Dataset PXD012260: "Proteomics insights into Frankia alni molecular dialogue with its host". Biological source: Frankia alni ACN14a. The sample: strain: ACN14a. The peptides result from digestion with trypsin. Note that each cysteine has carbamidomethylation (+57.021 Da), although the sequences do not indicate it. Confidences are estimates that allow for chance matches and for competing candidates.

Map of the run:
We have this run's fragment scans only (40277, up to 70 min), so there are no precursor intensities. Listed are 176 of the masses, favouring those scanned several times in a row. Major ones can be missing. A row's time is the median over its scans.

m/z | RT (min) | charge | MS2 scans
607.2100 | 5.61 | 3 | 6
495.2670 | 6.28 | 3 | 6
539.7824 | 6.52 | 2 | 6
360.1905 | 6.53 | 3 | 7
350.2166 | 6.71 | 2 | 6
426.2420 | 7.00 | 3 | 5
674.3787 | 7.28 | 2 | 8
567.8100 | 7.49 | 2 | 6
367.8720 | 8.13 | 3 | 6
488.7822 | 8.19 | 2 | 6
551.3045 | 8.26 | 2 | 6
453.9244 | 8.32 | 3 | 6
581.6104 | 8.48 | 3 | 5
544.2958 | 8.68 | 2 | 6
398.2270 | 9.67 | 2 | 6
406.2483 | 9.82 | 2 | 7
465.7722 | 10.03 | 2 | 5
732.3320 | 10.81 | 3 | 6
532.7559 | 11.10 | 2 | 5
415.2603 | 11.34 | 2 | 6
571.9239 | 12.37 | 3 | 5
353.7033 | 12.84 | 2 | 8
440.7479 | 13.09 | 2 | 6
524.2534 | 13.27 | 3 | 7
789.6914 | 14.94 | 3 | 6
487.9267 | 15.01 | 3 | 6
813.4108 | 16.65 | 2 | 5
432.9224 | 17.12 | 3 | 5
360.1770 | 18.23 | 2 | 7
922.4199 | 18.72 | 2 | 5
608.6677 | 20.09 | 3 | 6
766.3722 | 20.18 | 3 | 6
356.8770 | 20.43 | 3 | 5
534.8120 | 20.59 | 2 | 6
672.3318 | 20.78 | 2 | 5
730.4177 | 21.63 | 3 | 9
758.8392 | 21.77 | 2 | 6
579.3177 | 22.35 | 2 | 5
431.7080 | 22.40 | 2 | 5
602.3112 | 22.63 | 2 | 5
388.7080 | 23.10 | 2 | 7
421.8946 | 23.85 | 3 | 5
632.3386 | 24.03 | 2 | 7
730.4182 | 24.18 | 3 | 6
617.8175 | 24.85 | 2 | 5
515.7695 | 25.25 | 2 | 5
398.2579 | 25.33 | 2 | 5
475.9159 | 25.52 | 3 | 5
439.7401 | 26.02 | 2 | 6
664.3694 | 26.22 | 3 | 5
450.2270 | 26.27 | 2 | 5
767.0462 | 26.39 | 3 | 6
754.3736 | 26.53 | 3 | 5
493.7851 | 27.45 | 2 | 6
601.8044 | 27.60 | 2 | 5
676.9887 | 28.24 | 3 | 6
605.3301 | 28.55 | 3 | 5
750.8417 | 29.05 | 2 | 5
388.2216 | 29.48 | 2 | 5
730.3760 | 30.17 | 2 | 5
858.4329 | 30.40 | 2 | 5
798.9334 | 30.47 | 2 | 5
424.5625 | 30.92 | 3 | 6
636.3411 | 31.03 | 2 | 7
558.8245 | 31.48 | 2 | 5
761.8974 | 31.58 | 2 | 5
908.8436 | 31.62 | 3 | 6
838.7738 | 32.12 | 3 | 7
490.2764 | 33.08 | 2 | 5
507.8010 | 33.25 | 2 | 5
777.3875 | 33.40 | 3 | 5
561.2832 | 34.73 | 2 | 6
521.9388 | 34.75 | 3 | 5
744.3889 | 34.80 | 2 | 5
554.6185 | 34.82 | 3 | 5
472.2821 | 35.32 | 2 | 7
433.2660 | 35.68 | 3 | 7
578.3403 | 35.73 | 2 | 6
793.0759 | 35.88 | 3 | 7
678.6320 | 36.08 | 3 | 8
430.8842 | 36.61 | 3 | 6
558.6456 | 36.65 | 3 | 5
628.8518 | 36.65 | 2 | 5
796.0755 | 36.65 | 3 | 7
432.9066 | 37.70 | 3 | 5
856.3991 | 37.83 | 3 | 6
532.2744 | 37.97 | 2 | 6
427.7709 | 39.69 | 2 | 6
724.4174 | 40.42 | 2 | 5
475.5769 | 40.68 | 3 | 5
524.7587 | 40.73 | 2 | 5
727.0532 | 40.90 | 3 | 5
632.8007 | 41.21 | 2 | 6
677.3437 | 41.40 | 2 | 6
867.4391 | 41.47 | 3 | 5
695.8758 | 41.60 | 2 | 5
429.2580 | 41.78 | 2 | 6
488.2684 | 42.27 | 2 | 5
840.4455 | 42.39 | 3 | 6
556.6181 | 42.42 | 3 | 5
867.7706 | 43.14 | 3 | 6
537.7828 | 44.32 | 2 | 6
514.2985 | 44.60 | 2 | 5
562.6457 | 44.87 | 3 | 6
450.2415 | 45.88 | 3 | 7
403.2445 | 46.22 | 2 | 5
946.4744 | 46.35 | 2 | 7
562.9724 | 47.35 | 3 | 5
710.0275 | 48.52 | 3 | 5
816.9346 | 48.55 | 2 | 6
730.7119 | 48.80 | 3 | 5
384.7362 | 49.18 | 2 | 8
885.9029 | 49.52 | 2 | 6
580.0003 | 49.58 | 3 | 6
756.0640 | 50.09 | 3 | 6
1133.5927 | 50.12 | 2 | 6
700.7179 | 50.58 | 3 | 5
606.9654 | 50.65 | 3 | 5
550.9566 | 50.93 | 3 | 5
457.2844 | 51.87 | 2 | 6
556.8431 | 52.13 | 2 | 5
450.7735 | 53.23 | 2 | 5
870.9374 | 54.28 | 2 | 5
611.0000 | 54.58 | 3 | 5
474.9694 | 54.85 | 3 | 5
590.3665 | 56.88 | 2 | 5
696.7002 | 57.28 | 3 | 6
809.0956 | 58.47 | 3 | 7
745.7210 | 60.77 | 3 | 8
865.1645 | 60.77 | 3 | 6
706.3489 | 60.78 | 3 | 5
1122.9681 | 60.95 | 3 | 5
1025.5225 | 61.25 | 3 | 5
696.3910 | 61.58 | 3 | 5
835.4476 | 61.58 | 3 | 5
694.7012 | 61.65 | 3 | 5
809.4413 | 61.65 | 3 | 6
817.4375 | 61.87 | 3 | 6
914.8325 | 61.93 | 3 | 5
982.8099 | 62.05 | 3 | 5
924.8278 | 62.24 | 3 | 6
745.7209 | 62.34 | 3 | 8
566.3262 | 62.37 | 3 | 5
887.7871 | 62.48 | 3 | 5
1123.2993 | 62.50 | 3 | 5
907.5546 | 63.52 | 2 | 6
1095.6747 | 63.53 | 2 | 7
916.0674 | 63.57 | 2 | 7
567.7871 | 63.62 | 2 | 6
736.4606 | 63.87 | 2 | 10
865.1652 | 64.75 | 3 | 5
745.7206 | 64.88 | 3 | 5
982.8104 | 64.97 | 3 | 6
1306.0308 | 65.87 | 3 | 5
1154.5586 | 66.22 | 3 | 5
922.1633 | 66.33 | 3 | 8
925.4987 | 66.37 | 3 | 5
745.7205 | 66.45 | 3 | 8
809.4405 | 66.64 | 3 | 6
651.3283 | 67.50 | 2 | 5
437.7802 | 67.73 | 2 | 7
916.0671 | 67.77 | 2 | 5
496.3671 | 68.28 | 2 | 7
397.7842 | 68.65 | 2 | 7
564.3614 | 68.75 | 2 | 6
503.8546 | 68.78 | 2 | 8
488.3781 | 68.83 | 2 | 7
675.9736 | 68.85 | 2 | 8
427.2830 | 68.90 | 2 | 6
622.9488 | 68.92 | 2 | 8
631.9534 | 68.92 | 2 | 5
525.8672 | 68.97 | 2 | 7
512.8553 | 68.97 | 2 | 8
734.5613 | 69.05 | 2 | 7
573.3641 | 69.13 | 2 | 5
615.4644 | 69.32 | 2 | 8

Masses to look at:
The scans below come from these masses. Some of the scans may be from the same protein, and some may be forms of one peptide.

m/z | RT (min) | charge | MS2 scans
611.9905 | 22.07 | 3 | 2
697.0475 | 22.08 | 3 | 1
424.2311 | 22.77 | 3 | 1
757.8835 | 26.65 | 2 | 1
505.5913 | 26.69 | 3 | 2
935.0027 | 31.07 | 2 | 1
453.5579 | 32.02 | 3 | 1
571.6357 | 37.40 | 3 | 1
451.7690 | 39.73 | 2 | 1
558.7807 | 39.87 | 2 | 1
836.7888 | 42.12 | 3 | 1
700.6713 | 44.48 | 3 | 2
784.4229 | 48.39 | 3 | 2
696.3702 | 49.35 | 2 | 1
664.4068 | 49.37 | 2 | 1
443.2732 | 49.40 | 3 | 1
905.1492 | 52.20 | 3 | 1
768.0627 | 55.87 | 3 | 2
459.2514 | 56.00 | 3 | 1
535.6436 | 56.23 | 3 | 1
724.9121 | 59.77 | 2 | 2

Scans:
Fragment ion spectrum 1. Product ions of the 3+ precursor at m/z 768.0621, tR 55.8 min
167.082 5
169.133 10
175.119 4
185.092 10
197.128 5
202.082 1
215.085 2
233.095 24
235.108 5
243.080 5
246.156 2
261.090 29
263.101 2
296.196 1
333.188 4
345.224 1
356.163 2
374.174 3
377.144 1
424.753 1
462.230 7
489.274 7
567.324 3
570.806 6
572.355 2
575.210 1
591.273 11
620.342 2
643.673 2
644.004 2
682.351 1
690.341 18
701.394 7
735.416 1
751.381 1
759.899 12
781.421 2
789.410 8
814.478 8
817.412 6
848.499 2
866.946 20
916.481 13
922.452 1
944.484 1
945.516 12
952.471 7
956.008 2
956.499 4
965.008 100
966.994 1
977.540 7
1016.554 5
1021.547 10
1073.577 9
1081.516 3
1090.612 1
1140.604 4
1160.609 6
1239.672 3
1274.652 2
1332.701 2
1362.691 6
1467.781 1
Peptide: EMLPVVDRPAIEYVVEEASR
Conf.: very strong, 99%
Source protein: UTP--glucose-1-phosphate uridylyltransferase (galU, Q0RC10)
Ions assigned: y1 175.119, y3 333.188, y4 462.230, y5 591.273, y6 690.341, y7 789.410, y8 952.471, y9 1081.516, y12 1362.691, y13^2 759.899, y14^2 817.412, y15^2 866.946, y16^2 916.481, y17^2 965.008, y17^3 643.673, y18^2 1021.547, b2 261.090, b3 374.174, y13-NH3^2 751.381, y17-H2O^2 956.008, y17-NH3^2 956.499, b2-H2O 243.080, b3-H2O 356.163, b12-H2O 1332.701, a2 233.095, internal PV-CO 169.133, internal PV 197.128, internal PVV 296.196, internal PVVDR 567.324, y17^3 M+1 644.004

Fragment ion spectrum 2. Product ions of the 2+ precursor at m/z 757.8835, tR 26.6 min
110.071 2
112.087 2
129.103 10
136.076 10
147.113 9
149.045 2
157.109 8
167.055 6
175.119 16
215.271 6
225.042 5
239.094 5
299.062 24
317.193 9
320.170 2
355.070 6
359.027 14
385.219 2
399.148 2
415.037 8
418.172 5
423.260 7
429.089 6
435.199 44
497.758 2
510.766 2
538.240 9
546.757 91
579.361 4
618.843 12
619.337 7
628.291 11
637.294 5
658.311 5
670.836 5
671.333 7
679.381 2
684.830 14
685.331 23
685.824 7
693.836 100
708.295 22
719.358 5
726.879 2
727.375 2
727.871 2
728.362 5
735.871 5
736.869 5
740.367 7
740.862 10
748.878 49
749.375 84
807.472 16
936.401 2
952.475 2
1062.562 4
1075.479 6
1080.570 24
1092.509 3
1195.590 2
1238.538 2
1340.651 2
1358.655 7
Peptide: RYDTGDRIDYLK
Conf.: very strong, 99%
Source protein: UTP--glucose-1-phosphate uridylyltransferase (galU, Q0RC10)
Ions assigned: y1 147.113, y3 423.260, y6 807.472, y9 1080.570, y10 1195.590, y11 1358.655, b2 320.170, b3 435.199, b6 708.295, b9 1092.509, b9^2 546.757, b10^2 628.291, b11^2 684.830, y1-H2O 129.103, y9-H2O 1062.562, y11-H2O 1340.651, b3-NH3 418.172, b9-NH3 1075.479, b9-NH3^2 538.240, b10-NH3 1238.538, prec-H2O^2 748.878, prec-NH3^2 749.375, internal DRI 385.219, R-NH3 immonium 112.087, Y immonium 136.076

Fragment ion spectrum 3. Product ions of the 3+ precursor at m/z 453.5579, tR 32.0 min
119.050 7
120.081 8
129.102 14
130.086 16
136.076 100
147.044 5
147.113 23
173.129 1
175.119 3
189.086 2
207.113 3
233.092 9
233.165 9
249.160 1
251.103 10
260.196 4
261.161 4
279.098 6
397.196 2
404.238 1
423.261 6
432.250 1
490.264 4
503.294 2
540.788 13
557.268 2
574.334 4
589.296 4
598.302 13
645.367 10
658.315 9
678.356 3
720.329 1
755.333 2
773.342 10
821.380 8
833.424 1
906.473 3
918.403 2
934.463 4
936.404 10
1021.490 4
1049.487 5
Relative to scan 2, the neutral mass is about 156.10 Da lighter. The peaks in common include scan 2's y1 and y3. Shifted by that mass: scan 2's b3 to 279.098 (b2 here), b9 to 936.404 (b8 here).
Peptide: YDTGDRIDYLK
Conf.: very strong, 99%
Source protein: UTP--glucose-1-phosphate uridylyltransferase (galU, Q0RC10)
Ions assigned: y1 147.113, y2 260.196, y3 423.261, y6^2 404.238, y8^2 490.264, y9^2 540.788, y10^2 598.302, b2 279.098, b7 821.380, b8 936.404, y1-H2O 129.102, y1-NH3 130.086, y10-H2O^2 589.296, b8-H2O 918.403, a2 251.103, Y immonium 136.076

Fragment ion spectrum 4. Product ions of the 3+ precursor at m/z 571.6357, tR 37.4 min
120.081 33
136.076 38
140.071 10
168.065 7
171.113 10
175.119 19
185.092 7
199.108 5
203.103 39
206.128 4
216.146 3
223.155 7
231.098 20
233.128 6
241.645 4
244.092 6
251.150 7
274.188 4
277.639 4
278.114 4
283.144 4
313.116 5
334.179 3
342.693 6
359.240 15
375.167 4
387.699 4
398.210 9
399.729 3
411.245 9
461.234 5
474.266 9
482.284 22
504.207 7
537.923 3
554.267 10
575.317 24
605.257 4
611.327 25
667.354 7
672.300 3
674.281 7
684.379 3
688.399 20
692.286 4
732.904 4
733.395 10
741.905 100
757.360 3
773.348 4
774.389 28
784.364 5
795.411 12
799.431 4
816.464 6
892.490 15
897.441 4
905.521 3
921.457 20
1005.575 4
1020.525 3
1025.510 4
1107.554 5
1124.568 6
Peptide: TEPGRGGEIQITDALR
Conf.: very strong, 99%
Source protein: UTP--glucose-1-phosphate uridylyltransferase (galU, Q0RC10)
Ions assigned: y1 175.119, y3 359.240, y4 474.266, y5 575.317, y6 688.399, y7 816.464, y14^2 741.905, b2 231.098, b8 784.364, b9 897.441, b10 1025.510, y7-NH3 799.431, y7-H2O^2 399.729, y13-H2O^2 684.379, y14-H2O^2 732.904, y14-NH3^2 733.395, a2 203.103, internal GGE 244.092, internal PGRGGE 554.267
Likely interfering peptide: TPYNESVFYEAHVR (3+, m/z 571.27): b2 199.108, y2 274.188, y3 411.245, y4 482.284, b5 605.257, y5 611.327, b6 692.286, y6 774.389, y7 921.457, y8 1020.525, y9 1107.554

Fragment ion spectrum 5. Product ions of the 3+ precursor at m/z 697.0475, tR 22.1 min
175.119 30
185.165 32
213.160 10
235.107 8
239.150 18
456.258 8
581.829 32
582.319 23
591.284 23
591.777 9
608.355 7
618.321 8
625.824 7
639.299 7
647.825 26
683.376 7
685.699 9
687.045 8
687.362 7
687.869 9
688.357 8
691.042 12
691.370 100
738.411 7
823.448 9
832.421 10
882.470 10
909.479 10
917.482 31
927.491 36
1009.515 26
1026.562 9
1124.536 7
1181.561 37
Peptide: VRASAELAEVHSVRQPSPR
Conf.: very strong, 99%
Source protein: UTP--glucose-1-phosphate uridylyltransferase (galU, Q0RC10)
Ions assigned: y1 175.119, y4 456.258, y10^2 581.829, y13^2 738.411, y17^2 917.482, b9 927.491, b10 1026.562, b11^2 582.319, b12^2 625.824, b17^2 909.479, b2-NH3 239.150, prec-H2O^3 691.042, prec-NH3^3 691.370

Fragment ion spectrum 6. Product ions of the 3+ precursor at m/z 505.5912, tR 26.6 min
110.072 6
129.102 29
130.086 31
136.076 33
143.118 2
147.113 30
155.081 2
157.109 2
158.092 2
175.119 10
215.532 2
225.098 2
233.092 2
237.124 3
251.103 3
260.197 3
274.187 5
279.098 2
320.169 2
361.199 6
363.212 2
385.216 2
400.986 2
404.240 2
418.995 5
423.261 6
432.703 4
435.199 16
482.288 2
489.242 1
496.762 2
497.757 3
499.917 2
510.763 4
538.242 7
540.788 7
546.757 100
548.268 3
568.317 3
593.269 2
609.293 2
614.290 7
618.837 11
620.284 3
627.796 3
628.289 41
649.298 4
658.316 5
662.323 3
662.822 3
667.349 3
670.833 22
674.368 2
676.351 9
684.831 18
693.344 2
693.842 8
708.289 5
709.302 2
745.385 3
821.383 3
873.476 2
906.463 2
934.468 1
The same neutral mass as scan 2, in a different charge state and at about the same time. The peaks in common include that scan's b2, b3, b6, b9^2, b10^2, b11^2, y1 and y3.
Peptide: RYDTGDRIDYLK
Conf.: very strong, 99%
Source protein: UTP--glucose-1-phosphate uridylyltransferase (galU, Q0RC10)
Ions assigned: y1 147.113, y2 260.197, y3 423.261, y6^2 404.240, y9^2 540.788, b2 320.169, b3 435.199, b5 593.269, b6 708.289, b7^2 432.703, b8^2 489.242, b9^2 546.757, b10^2 628.289, b11^2 684.831, y1-H2O 129.102, y1-NH3 130.086, y11-H2O^2 670.833, b9-NH3^2 538.242, prec-NH3^3 499.917, internal YD-CO 251.103, internal YD 279.098, Y immonium 136.076

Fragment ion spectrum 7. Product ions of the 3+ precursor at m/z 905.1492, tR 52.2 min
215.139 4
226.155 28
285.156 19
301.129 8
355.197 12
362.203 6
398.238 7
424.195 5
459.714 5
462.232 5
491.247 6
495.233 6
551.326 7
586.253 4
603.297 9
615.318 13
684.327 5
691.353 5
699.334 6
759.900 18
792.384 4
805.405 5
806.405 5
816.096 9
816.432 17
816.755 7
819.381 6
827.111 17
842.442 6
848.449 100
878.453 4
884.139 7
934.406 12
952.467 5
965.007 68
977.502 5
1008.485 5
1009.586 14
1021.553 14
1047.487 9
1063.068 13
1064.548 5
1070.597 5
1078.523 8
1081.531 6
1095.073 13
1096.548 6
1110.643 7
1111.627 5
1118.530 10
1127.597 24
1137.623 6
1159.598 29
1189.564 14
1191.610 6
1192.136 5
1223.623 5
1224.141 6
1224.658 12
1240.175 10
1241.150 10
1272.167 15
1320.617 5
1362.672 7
Against scan 1, the neutral mass is about 411.26 Da heavier. Shared peaks include scan 1's y4, y8, y9, y12, y13^2, y17^2 and y18^2.
Peptide: AVPKEM[Oxidation]LPVVDRPAIEYVVEEASR
Conf.: strong, 90%
Source protein: UTP--glucose-1-phosphate uridylyltransferase (galU, Q0RC10)
Ions assigned: y4 462.232, y8 952.467, y9 1081.531, y12 1362.672, y13^2 759.900, y17^2 965.007, y18^2 1021.553, y19^2 1095.073, y20^2 1159.598, y21^2 1223.623, y21^3 816.096, y22^2 1272.167, y22^3 848.449, y19-CH4SO^2 1063.068, y20-CH4SO^2 1127.597, y22-CH4SO^2 1240.175, internal PKE 355.197, internal PKEM[Oxidation]L 615.318, y21^3 M+1 816.432

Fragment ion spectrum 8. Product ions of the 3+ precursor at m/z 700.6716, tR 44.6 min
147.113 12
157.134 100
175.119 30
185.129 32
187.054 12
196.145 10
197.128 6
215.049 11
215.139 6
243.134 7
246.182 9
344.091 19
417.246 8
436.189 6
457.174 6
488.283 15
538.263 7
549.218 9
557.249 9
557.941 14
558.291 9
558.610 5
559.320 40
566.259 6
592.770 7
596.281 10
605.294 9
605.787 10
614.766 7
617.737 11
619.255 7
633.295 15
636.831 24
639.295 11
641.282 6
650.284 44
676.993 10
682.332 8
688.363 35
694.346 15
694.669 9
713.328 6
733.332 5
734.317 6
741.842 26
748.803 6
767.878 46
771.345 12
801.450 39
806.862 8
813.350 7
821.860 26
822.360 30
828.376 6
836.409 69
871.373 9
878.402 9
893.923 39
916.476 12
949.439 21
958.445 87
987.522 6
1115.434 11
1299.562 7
Peptide: AIEDHFDREADIEAALER
Conf.: very strong, 99%
Source protein: UTP--glucose-1-phosphate uridylyltransferase (galU, Q0RC10)
Ions assigned: y1 175.119, y3 417.246, y4 488.283, y5 559.320, y6 688.363, y7 801.450, y8 916.476, y11^2 636.831, y12^2 694.346, y13^2 767.878, y14^2 836.409, y15^2 893.923, y15^3 596.281, y16^2 958.445, y16^3 639.295, y17^3 676.993, b2 185.129, b5 566.259, b6 713.328, b9^2 557.249, b10^2 592.770, b11 1299.562, b11^2 650.284, b13^2 771.345, b14^2 806.862, y16-H2O^2 949.439, b11-H2O^2 641.282, a2 157.134, a5 538.263, prec-H2O^3 694.669, internal IE-CO 215.139, internal IE 243.134

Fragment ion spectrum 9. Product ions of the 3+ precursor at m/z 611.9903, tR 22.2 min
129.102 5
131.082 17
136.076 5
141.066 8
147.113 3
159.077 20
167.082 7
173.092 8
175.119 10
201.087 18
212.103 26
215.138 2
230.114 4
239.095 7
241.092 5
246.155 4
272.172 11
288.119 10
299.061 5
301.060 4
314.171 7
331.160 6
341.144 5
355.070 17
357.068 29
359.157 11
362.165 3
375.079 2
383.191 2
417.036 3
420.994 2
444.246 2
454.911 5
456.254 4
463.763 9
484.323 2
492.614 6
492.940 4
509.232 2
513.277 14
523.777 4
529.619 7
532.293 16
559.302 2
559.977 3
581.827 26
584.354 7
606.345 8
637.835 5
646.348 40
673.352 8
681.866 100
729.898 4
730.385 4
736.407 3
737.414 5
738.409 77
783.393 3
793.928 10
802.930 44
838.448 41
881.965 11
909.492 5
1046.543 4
Relative to scan 5, this peptide measures about 255.17 Da lighter. Shared peaks include scan 5's y1, y4, y10^2 and y13^2.
Peptide: ASAELAEVHSVRQPSPR
Conf.: very strong, 99%
Source protein: UTP--glucose-1-phosphate uridylyltransferase (galU, Q0RC10)
Ions assigned: y1 175.119, y2 272.172, y4 456.254, y8^2 463.763, y9^2 532.293, y10^2 581.827, y11^2 646.348, y12^2 681.866, y13^2 738.409, y14^2 802.930, y15^2 838.448, y15^3 559.302, y16^2 881.965, b2 159.077, b3 230.114, b4 359.157, y8-NH3 909.492, y9-NH3 1046.543, y9-NH3^2 523.777, y11-NH3^2 637.835, y12-NH3^2 673.352, y13-NH3^2 729.898, y14-H2O^2 793.928, b2-H2O 141.066, b3-H2O 212.103, b4-H2O 341.144, a2 131.082, a4 331.160, internal AE-CO 173.092, internal AE 201.087, internal SAE 288.119, internal AEL 314.171

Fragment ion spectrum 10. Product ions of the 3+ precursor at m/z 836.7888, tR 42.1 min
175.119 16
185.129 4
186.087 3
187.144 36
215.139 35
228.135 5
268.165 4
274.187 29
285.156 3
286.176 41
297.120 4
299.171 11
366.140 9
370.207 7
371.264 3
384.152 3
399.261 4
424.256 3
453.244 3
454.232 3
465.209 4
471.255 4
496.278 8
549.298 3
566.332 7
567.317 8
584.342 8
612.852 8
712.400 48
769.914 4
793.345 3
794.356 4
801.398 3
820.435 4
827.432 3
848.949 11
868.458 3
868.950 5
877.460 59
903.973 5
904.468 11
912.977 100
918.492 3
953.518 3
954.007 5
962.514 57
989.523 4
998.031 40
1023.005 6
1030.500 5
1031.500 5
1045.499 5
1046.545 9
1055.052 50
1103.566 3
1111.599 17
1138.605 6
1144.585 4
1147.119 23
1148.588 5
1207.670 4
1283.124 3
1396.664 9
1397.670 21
Peptide: TLALNAVAGGTDAQPVHGVVFTGRR selected as M+1
Conf.: very strong, 99%
Source protein: UTP--glucose-1-phosphate uridylyltransferase (galU, Q0RC10)
Ions assigned: y1 175.119, y11^2 612.852, y13^2 712.400, y14^2 769.914, y15^2 820.435, y16^2 848.949, y17^2 877.460, y18^2 912.977, y19^2 962.514, y20^2 998.031, y21^2 1055.052, y22^2 1111.599, y23^2 1147.119, b2 215.139, b3 286.176, b4 399.261, b6 584.342, y11-NH3 1207.670, y17-H2O^2 868.458, y17-NH3^2 868.950, y18-H2O^2 903.973, y18-NH3^2 904.468, y19-NH3^2 954.007, y20-NH3^2 989.523, y21-NH3^2 1046.545, y23-NH3^2 1138.605, b3-H2O 268.165, b5-NH3 496.278, b6-H2O 566.332, b6-NH3 567.317, a2 187.144, a4 371.264, internal LA 185.129, internal NA 186.087, internal LN 228.135, internal NAV 285.156, internal ALN 299.171, internal ALNA 370.207

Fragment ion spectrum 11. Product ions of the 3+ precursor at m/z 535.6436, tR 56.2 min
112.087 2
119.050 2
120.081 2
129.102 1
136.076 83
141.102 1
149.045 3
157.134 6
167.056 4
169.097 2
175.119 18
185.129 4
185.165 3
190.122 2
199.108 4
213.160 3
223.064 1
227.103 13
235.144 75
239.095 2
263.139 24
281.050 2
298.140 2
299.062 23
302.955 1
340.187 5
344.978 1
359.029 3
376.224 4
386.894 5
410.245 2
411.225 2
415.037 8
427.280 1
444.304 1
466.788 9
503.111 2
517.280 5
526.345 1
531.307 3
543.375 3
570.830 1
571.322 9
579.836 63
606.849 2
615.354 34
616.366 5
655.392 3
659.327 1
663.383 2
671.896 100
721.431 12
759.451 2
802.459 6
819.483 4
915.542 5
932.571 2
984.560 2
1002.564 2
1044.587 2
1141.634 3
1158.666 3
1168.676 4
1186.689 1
Peptide: YVLAPEIFEVLRR
Conf.: very strong, 99%
Source protein: UTP--glucose-1-phosphate uridylyltransferase (galU, Q0RC10)
Ions assigned: y1 175.119, y3 444.304, y4 543.375, y6 819.483, y6^2 410.245, y7 932.571, y7^2 466.788, y8^2 531.307, y9 1158.666, y9^2 579.836, y10^2 615.354, y11^2 671.896, y12^2 721.431, b2 263.139, b3 376.224, y3-NH3 427.280, y4-NH3 526.345, y5-NH3 655.392, y6-NH3 802.459, y7-NH3 915.542, y8-NH3 1044.587, y9-NH3 1141.634, y9-H2O^2 570.830, y9-NH3^2 571.322, y11-NH3^2 663.383, a2 235.144, internal AP-CO 141.102, internal LA-CO 157.134, internal AP 169.097, internal LA 185.129, internal VL-CO 185.165, internal PE-CO 199.108, internal VL 213.160, internal PE 227.103, internal APE 298.140, internal PEI 340.187, internal LAPE 411.225, R-NH3 immonium 112.087, F immonium 120.081, Y immonium 136.076

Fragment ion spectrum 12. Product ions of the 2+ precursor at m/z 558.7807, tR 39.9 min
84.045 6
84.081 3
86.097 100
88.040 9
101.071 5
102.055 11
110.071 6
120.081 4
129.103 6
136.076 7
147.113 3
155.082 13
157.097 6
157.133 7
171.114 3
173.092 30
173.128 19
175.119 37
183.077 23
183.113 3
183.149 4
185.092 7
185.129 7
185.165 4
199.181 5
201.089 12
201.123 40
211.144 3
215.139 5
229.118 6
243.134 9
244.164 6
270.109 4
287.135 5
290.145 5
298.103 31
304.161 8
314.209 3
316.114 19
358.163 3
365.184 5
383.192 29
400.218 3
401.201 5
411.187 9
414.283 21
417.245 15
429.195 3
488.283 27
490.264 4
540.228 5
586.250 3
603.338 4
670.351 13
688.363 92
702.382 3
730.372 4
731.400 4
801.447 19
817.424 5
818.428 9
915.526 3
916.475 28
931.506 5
Relative to scan 8, this peptide measures about 983.45 Da lighter. The peaks in common include scan 8's y1, y3, y4, y6, y7 and y8. Moved by the same mass: scan 8's b11 to 316.114 (b3 here).
Peptide: EADIEAALER
Conf.: very strong, 99%
Source protein: UTP--glucose-1-phosphate uridylyltransferase (galU, Q0RC10)
Ions assigned: y1 175.119, y2 304.161, y3 417.245, y4 488.283, y6 688.363, y7 801.447, y8 916.475, b2 201.089, b3 316.114, b4 429.195, y2-NH3 287.135, y3-NH3 400.218, y6-H2O 670.351, b2-H2O 183.077, b3-H2O 298.103, b4-H2O 411.187, b5-H2O 540.228, a1 102.055, a2 173.092, a4 401.201, internal AL-CO 157.133, internal AL 185.129, internal IE-CO 215.139, internal DI 229.118, internal IE 243.134, internal DIE 358.163, E-H2O immonium 84.045, L/I immonium 86.097, D immonium 88.040
Likely interfering peptide: SLLAQLNQTK (2+, m/z 558.32): y1 147.113, b2 201.123, b3 314.209, y4 490.264, y6 731.400, y8 915.526

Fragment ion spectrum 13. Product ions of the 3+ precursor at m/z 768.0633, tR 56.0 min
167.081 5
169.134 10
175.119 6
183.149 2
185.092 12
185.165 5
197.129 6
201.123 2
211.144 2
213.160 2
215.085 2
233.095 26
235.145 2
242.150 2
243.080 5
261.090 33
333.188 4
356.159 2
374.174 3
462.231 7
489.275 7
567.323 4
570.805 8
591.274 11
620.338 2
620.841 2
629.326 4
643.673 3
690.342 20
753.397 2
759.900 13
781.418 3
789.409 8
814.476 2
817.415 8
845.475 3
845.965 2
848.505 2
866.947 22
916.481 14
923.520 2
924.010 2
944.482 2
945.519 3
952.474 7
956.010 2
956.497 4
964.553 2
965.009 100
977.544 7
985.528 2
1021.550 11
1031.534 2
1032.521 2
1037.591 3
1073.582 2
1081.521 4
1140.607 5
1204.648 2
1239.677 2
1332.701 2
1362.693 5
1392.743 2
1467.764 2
Same precursor as scan 1 and at about the same time. The peaks in common include that scan's y12, y13^2, y14^2, y15^2, y16^2, y17^2, y17^3 and y18^2.
Peptide: EMLPVVDRPAIEYVVEEASR
Conf.: very strong, 99%
Source protein: UTP--glucose-1-phosphate uridylyltransferase (galU, Q0RC10)
Ions assigned: y1 175.119, y3 333.188, y4 462.231, y5 591.274, y6 690.342, y7 789.409, y8 952.474, y9 1081.521, y12 1362.693, y13^2 759.900, y14^2 817.415, y15^2 866.947, y16^2 916.481, y17^2 965.009, y17^3 643.673, y18^2 1021.550, b2 261.090, b3 374.174, y17-H2O^2 956.010, y17-NH3^2 956.497, b2-H2O 243.080, b11-NH3 1204.648, b12-H2O 1332.701, a2 233.095, internal PV-CO 169.134, internal LP-CO 183.149, internal PV 197.129, internal LP 211.144, internal PVVDR 567.323

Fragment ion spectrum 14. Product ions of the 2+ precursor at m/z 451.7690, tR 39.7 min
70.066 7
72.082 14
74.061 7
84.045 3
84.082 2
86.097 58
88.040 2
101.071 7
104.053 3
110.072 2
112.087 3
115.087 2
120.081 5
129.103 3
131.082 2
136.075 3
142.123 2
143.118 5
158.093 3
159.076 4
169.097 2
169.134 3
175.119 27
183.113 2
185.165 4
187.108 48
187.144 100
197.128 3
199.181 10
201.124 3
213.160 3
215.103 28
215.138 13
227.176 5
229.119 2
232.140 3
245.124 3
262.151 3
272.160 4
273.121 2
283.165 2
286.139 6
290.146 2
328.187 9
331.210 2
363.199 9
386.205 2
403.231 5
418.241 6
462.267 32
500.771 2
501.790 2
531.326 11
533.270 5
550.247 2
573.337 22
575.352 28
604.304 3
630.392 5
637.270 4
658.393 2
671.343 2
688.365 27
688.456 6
Peptide: DVLLVTSR
Conf.: very strong, 99%
Source protein: UTP--glucose-1-phosphate uridylyltransferase (galU, Q0RC10)
Ions assigned: y1 175.119, y2 262.151, y3 363.199, y4 462.267, y5 575.352, b2 215.103, b3 328.187, y1-NH3 158.093, y2-NH3 245.124, a1 88.040, a2 187.108, internal VT-H2O 183.113, internal VL-CO 185.165, internal LL-CO 199.181, internal VT 201.124, internal VL 213.160, internal LL 227.176, V immonium 72.082, T immonium 74.061, L/I immonium 86.097, R-NH3 immonium 112.087

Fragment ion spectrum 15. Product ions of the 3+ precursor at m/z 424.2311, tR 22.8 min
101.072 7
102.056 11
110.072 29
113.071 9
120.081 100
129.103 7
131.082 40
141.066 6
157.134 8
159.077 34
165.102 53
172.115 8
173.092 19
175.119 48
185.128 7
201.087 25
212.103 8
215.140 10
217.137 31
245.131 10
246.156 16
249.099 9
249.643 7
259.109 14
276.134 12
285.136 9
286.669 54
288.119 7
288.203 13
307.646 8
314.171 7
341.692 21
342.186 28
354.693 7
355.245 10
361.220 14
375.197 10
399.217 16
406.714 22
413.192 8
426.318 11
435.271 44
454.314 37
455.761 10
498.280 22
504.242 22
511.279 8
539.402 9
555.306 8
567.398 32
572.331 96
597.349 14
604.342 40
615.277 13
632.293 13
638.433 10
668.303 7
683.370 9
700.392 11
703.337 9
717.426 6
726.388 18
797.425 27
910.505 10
Peptide: ASAELAEVHSVR selected as M+2
Conf.: strong, 90%
Source protein: UTP--glucose-1-phosphate uridylyltransferase (galU, Q0RC10)
Ions assigned: y1 175.119, y3 361.220, y4 498.280, y4^2 249.643, y5 597.349, y6 726.388, y7 797.425, y7^2 399.217, y8 910.505, y8^2 455.761, b2 159.077, y6-H2O^2 354.693, y9-H2O^2 511.279, b2-H2O 141.066, b3-H2O 212.103, a2 131.082, internal SAE 288.119, internal AEL 314.171, E immonium 102.056, H immonium 110.072

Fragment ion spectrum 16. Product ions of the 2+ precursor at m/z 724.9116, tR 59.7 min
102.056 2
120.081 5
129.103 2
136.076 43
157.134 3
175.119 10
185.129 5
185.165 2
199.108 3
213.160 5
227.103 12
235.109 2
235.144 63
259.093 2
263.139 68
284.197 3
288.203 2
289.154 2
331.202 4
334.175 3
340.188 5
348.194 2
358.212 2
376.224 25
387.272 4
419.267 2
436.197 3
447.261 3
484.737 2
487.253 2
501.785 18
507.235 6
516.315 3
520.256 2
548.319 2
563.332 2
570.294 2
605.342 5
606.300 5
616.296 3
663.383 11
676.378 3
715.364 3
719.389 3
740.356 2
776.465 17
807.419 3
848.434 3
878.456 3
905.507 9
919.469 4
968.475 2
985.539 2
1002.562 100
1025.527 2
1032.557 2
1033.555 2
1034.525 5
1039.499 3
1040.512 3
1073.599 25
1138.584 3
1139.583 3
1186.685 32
Compared with scan 11, this peptide measures about 156.10 Da lighter. Recurring here: that scan's b2, b3 and y1. Moved by the same mass: scan 11's y3 to 288.203 (y2 here), y4 to 387.272 (y3 here), y6 to 663.383 (y5 here), y7 to 776.465 (y6 here), y9 to 1002.562 (y8 here).
Peptide: YVLAPEIFEVLR
Conf.: very strong, 99%
Source protein: UTP--glucose-1-phosphate uridylyltransferase (galU, Q0RC10)
Ions assigned: y1 175.119, y2 288.203, y3 387.272, y4 516.315, y5 663.383, y6 776.465, y7 905.507, y8 1002.562, y8^2 501.785, y9 1073.599, y10 1186.685, b2 263.139, b3 376.224, b4 447.261, y8-NH3 985.539, b3-H2O 358.212, a2 235.144, a4 419.267, internal LA-CO 157.134, internal LA 185.129, internal VL-CO 185.165, internal PE-CO 199.108, internal VL 213.160, internal PE 227.103, internal VLA 284.197, internal PEI 340.188, internal PEIF 487.253, internal PEIFE 616.296, internal PEIFEV 715.364, E immonium 102.056, F immonium 120.081, Y immonium 136.076
Likely interfering peptide: KEDAGPAALDAVLAELVATCR (3+, m/z 724.04): y3 436.197, y4 507.235, y5 606.300, y6 719.389, b8 740.356, y7 848.434, y8 919.469, b10 968.475, y9 1032.557, b11 1039.499

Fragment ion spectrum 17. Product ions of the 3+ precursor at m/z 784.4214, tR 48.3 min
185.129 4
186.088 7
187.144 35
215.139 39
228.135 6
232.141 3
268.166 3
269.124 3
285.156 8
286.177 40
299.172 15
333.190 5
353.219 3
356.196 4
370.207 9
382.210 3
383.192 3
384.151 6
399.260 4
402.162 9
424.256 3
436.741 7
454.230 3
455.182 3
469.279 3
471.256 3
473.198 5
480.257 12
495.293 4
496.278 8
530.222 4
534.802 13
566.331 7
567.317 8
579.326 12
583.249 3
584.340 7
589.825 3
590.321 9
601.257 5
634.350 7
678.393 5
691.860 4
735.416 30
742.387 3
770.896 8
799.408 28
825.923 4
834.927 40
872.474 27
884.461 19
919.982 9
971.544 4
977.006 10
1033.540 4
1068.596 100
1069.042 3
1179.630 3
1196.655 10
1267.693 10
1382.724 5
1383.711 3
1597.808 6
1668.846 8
Peptide: TLALNAVAGGTDAQPVHGVVFTGR
Conf.: very strong, 99%
Source protein: UTP--glucose-1-phosphate uridylyltransferase (galU, Q0RC10)
Ions assigned: y2 232.141, y3 333.190, y4 480.257, y5 579.326, y6 678.393, y7 735.416, y8 872.474, y8^2 436.741, y9 971.544, y10 1068.596, y10^2 534.802, y11 1196.655, y12 1267.693, y12^2 634.350, y13 1382.724, y13^2 691.860, y14^2 742.387, y15^2 770.896, y16 1597.808, y16^2 799.408, y17 1668.846, y17^2 834.927, y18^2 884.461, y19^2 919.982, y20^2 977.006, y21^2 1033.540, b2 215.139, b3 286.177, b4 399.260, b6 584.340, y11-NH3 1179.630, y11-H2O^2 589.825, y11-NH3^2 590.321, y17-H2O^2 825.923, b3-H2O 268.166, b5-H2O 495.293, b5-NH3 496.278, b6-H2O 566.331, b6-NH3 567.317, a2 187.144, internal LA 185.129, internal NA 186.088, internal LN 228.135, internal NAV 285.156, internal ALN 299.172, internal NAVA 356.196, internal ALNA 370.207

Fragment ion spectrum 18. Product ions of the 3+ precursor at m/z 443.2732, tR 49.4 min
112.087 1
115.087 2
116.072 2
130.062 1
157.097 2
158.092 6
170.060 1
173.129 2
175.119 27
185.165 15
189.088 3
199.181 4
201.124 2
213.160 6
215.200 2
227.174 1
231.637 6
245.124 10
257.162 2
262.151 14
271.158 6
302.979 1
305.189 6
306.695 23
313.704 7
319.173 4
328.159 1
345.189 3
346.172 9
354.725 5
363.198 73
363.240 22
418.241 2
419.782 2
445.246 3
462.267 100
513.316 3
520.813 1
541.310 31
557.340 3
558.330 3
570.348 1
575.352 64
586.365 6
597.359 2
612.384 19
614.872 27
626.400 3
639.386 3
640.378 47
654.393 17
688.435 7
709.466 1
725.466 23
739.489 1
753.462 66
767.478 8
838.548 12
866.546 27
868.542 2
Compared with scan 14, the neutral mass is about 425.27 Da heavier. Recurring here: scan 14's y1, y2, y3, y4 and y5. Moved by the same mass: that scan's b2 to 640.378 (b6 here), b3 to 753.462 (b7 here).
Peptide: VGLRDVLLVTSR
Conf.: very strong, 99%
Source protein: UTP--glucose-1-phosphate uridylyltransferase (galU, Q0RC10)
Ions assigned: y1 175.119, y2 262.151, y3 363.198, y4 462.267, y4^2 231.637, y5 575.352, y6 688.435, y10^2 586.365, y11^2 614.872, b2 157.097, b5 541.310, b5^2 271.158, b6 640.378, b7 753.462, b8 866.546, y1-NH3 158.092, y2-NH3 245.124, y3-H2O 345.189, y3-NH3 346.172, y5-H2O 557.340, y5-NH3 558.330, y9-H2O^2 520.813, a5 513.316, a6 612.384, a7 725.466, a8 838.548, internal VT-CO 173.129, internal VL-CO 185.165, internal TS 189.088, internal LL-CO 199.181, internal VT 201.124, internal VL 213.160, internal LL 227.174, R-NH3 immonium 112.087

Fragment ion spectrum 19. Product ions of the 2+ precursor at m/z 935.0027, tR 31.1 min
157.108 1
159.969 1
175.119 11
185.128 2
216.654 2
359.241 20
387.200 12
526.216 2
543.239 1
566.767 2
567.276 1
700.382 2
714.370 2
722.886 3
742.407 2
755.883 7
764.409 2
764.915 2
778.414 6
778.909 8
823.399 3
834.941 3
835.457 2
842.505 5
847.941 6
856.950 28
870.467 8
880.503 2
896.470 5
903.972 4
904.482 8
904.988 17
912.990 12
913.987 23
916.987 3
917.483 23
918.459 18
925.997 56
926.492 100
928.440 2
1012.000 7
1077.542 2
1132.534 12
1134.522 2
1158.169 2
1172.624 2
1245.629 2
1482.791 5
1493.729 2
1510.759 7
Relative to scan 4, the neutral mass is about 156.11 Da heavier. Shared peaks include that scan's y1 and y3. Shifted by that mass: scan 4's b2 to 387.200 (b3 here).
Peptide: RTEPGRGGEIQITDALR
Conf.: strong, 90%
Source protein: UTP--glucose-1-phosphate uridylyltransferase (galU, Q0RC10)
Ions assigned: y1 175.119, y3 359.241, y11 1172.624, y14 1482.791, y16^2 856.950, b3 387.200, b14 1510.759, b14^2 755.883, b16^2 847.941, y1-H2O 157.108, b14-NH3 1493.729, prec-H2O^2 925.997, prec-NH3^2 926.492, internal AL 185.128

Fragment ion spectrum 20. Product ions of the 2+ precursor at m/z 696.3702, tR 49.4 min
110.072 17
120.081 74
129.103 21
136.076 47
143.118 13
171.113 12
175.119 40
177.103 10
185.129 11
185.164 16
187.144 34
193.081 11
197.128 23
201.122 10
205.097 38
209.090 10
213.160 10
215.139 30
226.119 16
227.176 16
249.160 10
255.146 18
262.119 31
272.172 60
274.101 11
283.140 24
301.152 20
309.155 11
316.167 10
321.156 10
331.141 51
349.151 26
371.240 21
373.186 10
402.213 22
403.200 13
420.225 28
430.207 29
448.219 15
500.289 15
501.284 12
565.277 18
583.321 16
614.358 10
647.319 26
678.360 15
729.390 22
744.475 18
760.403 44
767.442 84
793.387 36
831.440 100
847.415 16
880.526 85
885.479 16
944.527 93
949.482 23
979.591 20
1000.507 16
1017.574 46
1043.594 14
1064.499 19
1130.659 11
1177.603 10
Peptide: FGGSVIALM[Oxidation]EVPR
Conf.: very strong, 99%
Source protein: UTP--glucose-1-phosphate uridylyltransferase (galU, Q0RC10)
Ions assigned: y1 175.119, y2 272.172, y3 371.240, y5 647.319, y6 760.403, y7 831.440, y8 944.527, y9 1043.594, b2 205.097, b3 262.119, b4 349.151, b5 448.219, y2-NH3 255.146, y5-CH4SO 583.321, y7-CH4SO 767.442, y8-CH4SO 880.526, y9-CH4SO 979.591, b4-H2O 331.141, b5-H2O 430.207, a2 177.103, a4 321.156, a5 420.225, internal IA 185.129, internal VI-CO 185.164, internal VP 197.128, internal VI 213.160, internal GGSV 301.152, F immonium 120.081

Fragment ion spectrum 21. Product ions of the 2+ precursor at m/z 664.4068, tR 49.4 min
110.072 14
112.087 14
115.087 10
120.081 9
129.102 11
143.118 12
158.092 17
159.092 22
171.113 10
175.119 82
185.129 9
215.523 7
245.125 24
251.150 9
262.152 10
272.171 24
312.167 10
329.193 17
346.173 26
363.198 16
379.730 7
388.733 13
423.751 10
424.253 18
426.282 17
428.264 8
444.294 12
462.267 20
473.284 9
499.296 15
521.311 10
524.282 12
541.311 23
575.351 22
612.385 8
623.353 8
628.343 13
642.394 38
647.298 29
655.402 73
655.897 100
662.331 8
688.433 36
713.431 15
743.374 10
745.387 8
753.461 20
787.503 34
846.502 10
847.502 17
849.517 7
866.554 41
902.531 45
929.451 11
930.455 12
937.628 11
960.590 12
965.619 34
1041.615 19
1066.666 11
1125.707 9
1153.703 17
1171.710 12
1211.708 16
The same neutral mass as scan 18, in a different charge state and at about the same time. Recurring here: scan 18's b7, b8, y1, y2, y3, y4, y5 and y6.
Peptide: VGLRDVLLVTSR
Conf.: very strong, 99%
Source protein: UTP--glucose-1-phosphate uridylyltransferase (galU, Q0RC10)
Ions assigned: y1 175.119, y2 262.152, y3 363.198, y4 462.267, y5 575.351, y6 688.433, y7 787.503, y8 902.531, y10 1171.710, b4 426.282, b5 541.311, b7 753.461, b8 866.554, b9 965.619, b10 1066.666, b11 1153.703, y1-NH3 158.092, y2-NH3 245.125, y3-NH3 346.173, y9-NH3 1041.615, y9-NH3^2 521.311, y11-NH3 1211.708, b5-NH3 524.282, b6-NH3 623.353, b8-NH3 849.517, a2 129.102, a11 1125.707, prec-H2O^2 655.402, prec-NH3^2 655.897, internal GL-CO 143.118, internal GL 171.113, R-NH3 immonium 112.087

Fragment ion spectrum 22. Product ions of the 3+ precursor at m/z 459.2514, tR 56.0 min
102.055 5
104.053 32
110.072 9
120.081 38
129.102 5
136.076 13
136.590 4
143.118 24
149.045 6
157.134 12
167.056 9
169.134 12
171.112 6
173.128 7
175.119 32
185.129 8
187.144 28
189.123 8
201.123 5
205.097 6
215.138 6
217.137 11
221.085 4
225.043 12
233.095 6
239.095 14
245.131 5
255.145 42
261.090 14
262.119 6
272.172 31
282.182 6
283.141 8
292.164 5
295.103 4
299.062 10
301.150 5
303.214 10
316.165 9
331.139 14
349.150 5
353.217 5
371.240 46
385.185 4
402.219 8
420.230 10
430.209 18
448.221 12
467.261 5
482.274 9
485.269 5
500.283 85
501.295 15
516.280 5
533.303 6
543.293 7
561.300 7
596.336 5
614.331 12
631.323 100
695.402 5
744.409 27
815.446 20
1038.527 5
Against scan 20, the neutral mass is about 15.99 Da lighter. Shared peaks include that scan's b2, b3, b4, b5, y1, y2 and y3. Shifted by that mass: scan 20's y5 to 631.323, y6 to 744.409, y7 to 815.446.
Peptide: FGGSVIALMEVPR
Conf.: very strong, 99%
Source protein: UTP--glucose-1-phosphate uridylyltransferase (galU, Q0RC10)
Ions assigned: y1 175.119, y2 272.172, y2^2 136.590, y3 371.240, y4 500.283, y5 631.323, y5^2 316.165, y6 744.409, y7 815.446, b2 205.097, b3 262.119, b4 349.150, b5 448.221, b6 561.300, y2-NH3 255.145, y4-H2O 482.274, b4-H2O 331.139, b5-H2O 430.209, b6-H2O 543.293, b7-H2O 614.331, internal IA-CO 157.134, internal IA 185.129, internal LM-CO 217.137, internal ME-CO 233.095, internal LM 245.131, internal ME 261.090, internal GGSV 301.150, E immonium 102.055, M immonium 104.053, F immonium 120.081

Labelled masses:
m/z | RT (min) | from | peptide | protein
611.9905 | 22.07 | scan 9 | ASAELAEVHSVRQPSPR | galU
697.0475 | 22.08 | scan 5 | VRASAELAEVHSVRQPSPR | galU
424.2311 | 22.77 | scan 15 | ASAELAEVHSVR selected as M+2 | galU
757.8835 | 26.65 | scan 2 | RYDTGDRIDYLK | galU
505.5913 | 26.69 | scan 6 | RYDTGDRIDYLK | galU
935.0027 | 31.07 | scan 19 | RTEPGRGGEIQITDALR | galU
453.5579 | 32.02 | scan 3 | YDTGDRIDYLK | galU
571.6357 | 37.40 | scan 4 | TEPGRGGEIQITDALR | galU
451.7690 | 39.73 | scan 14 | DVLLVTSR | galU
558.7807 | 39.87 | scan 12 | EADIEAALER | galU
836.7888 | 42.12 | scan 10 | TLALNAVAGGTDAQPVHGVVFTGRR selected as M+1 | galU
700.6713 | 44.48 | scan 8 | AIEDHFDREADIEAALER | galU
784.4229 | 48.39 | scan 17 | TLALNAVAGGTDAQPVHGVVFTGR | galU
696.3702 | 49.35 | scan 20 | FGGSVIALM[Oxidation]EVPR | galU
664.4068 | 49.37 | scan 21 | VGLRDVLLVTSR | galU
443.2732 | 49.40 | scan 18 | VGLRDVLLVTSR | galU
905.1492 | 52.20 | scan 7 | AVPKEM[Oxidation]LPVVDRPAIEYVVEEASR | galU
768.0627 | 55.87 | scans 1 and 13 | EMLPVVDRPAIEYVVEEASR | galU
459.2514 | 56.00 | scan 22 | FGGSVIALMEVPR | galU
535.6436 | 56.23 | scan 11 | YVLAPEIFEVLRR | galU
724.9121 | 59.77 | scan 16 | YVLAPEIFEVLR | galU

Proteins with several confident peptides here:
- Scans 1, 2, 3, 4, 5, 6, 7, 8, 9, 10, 11, 12, 13, 14, 15, 16, 17, 18, 19, 20, 21 and 22: 18 peptides of UTP--glucose-1-phosphate uridylyltransferase (galU, Q0RC10). These scans cover residues 23-58, 62-79, 89-107, 151-163 and 212-276 of its 310 residues.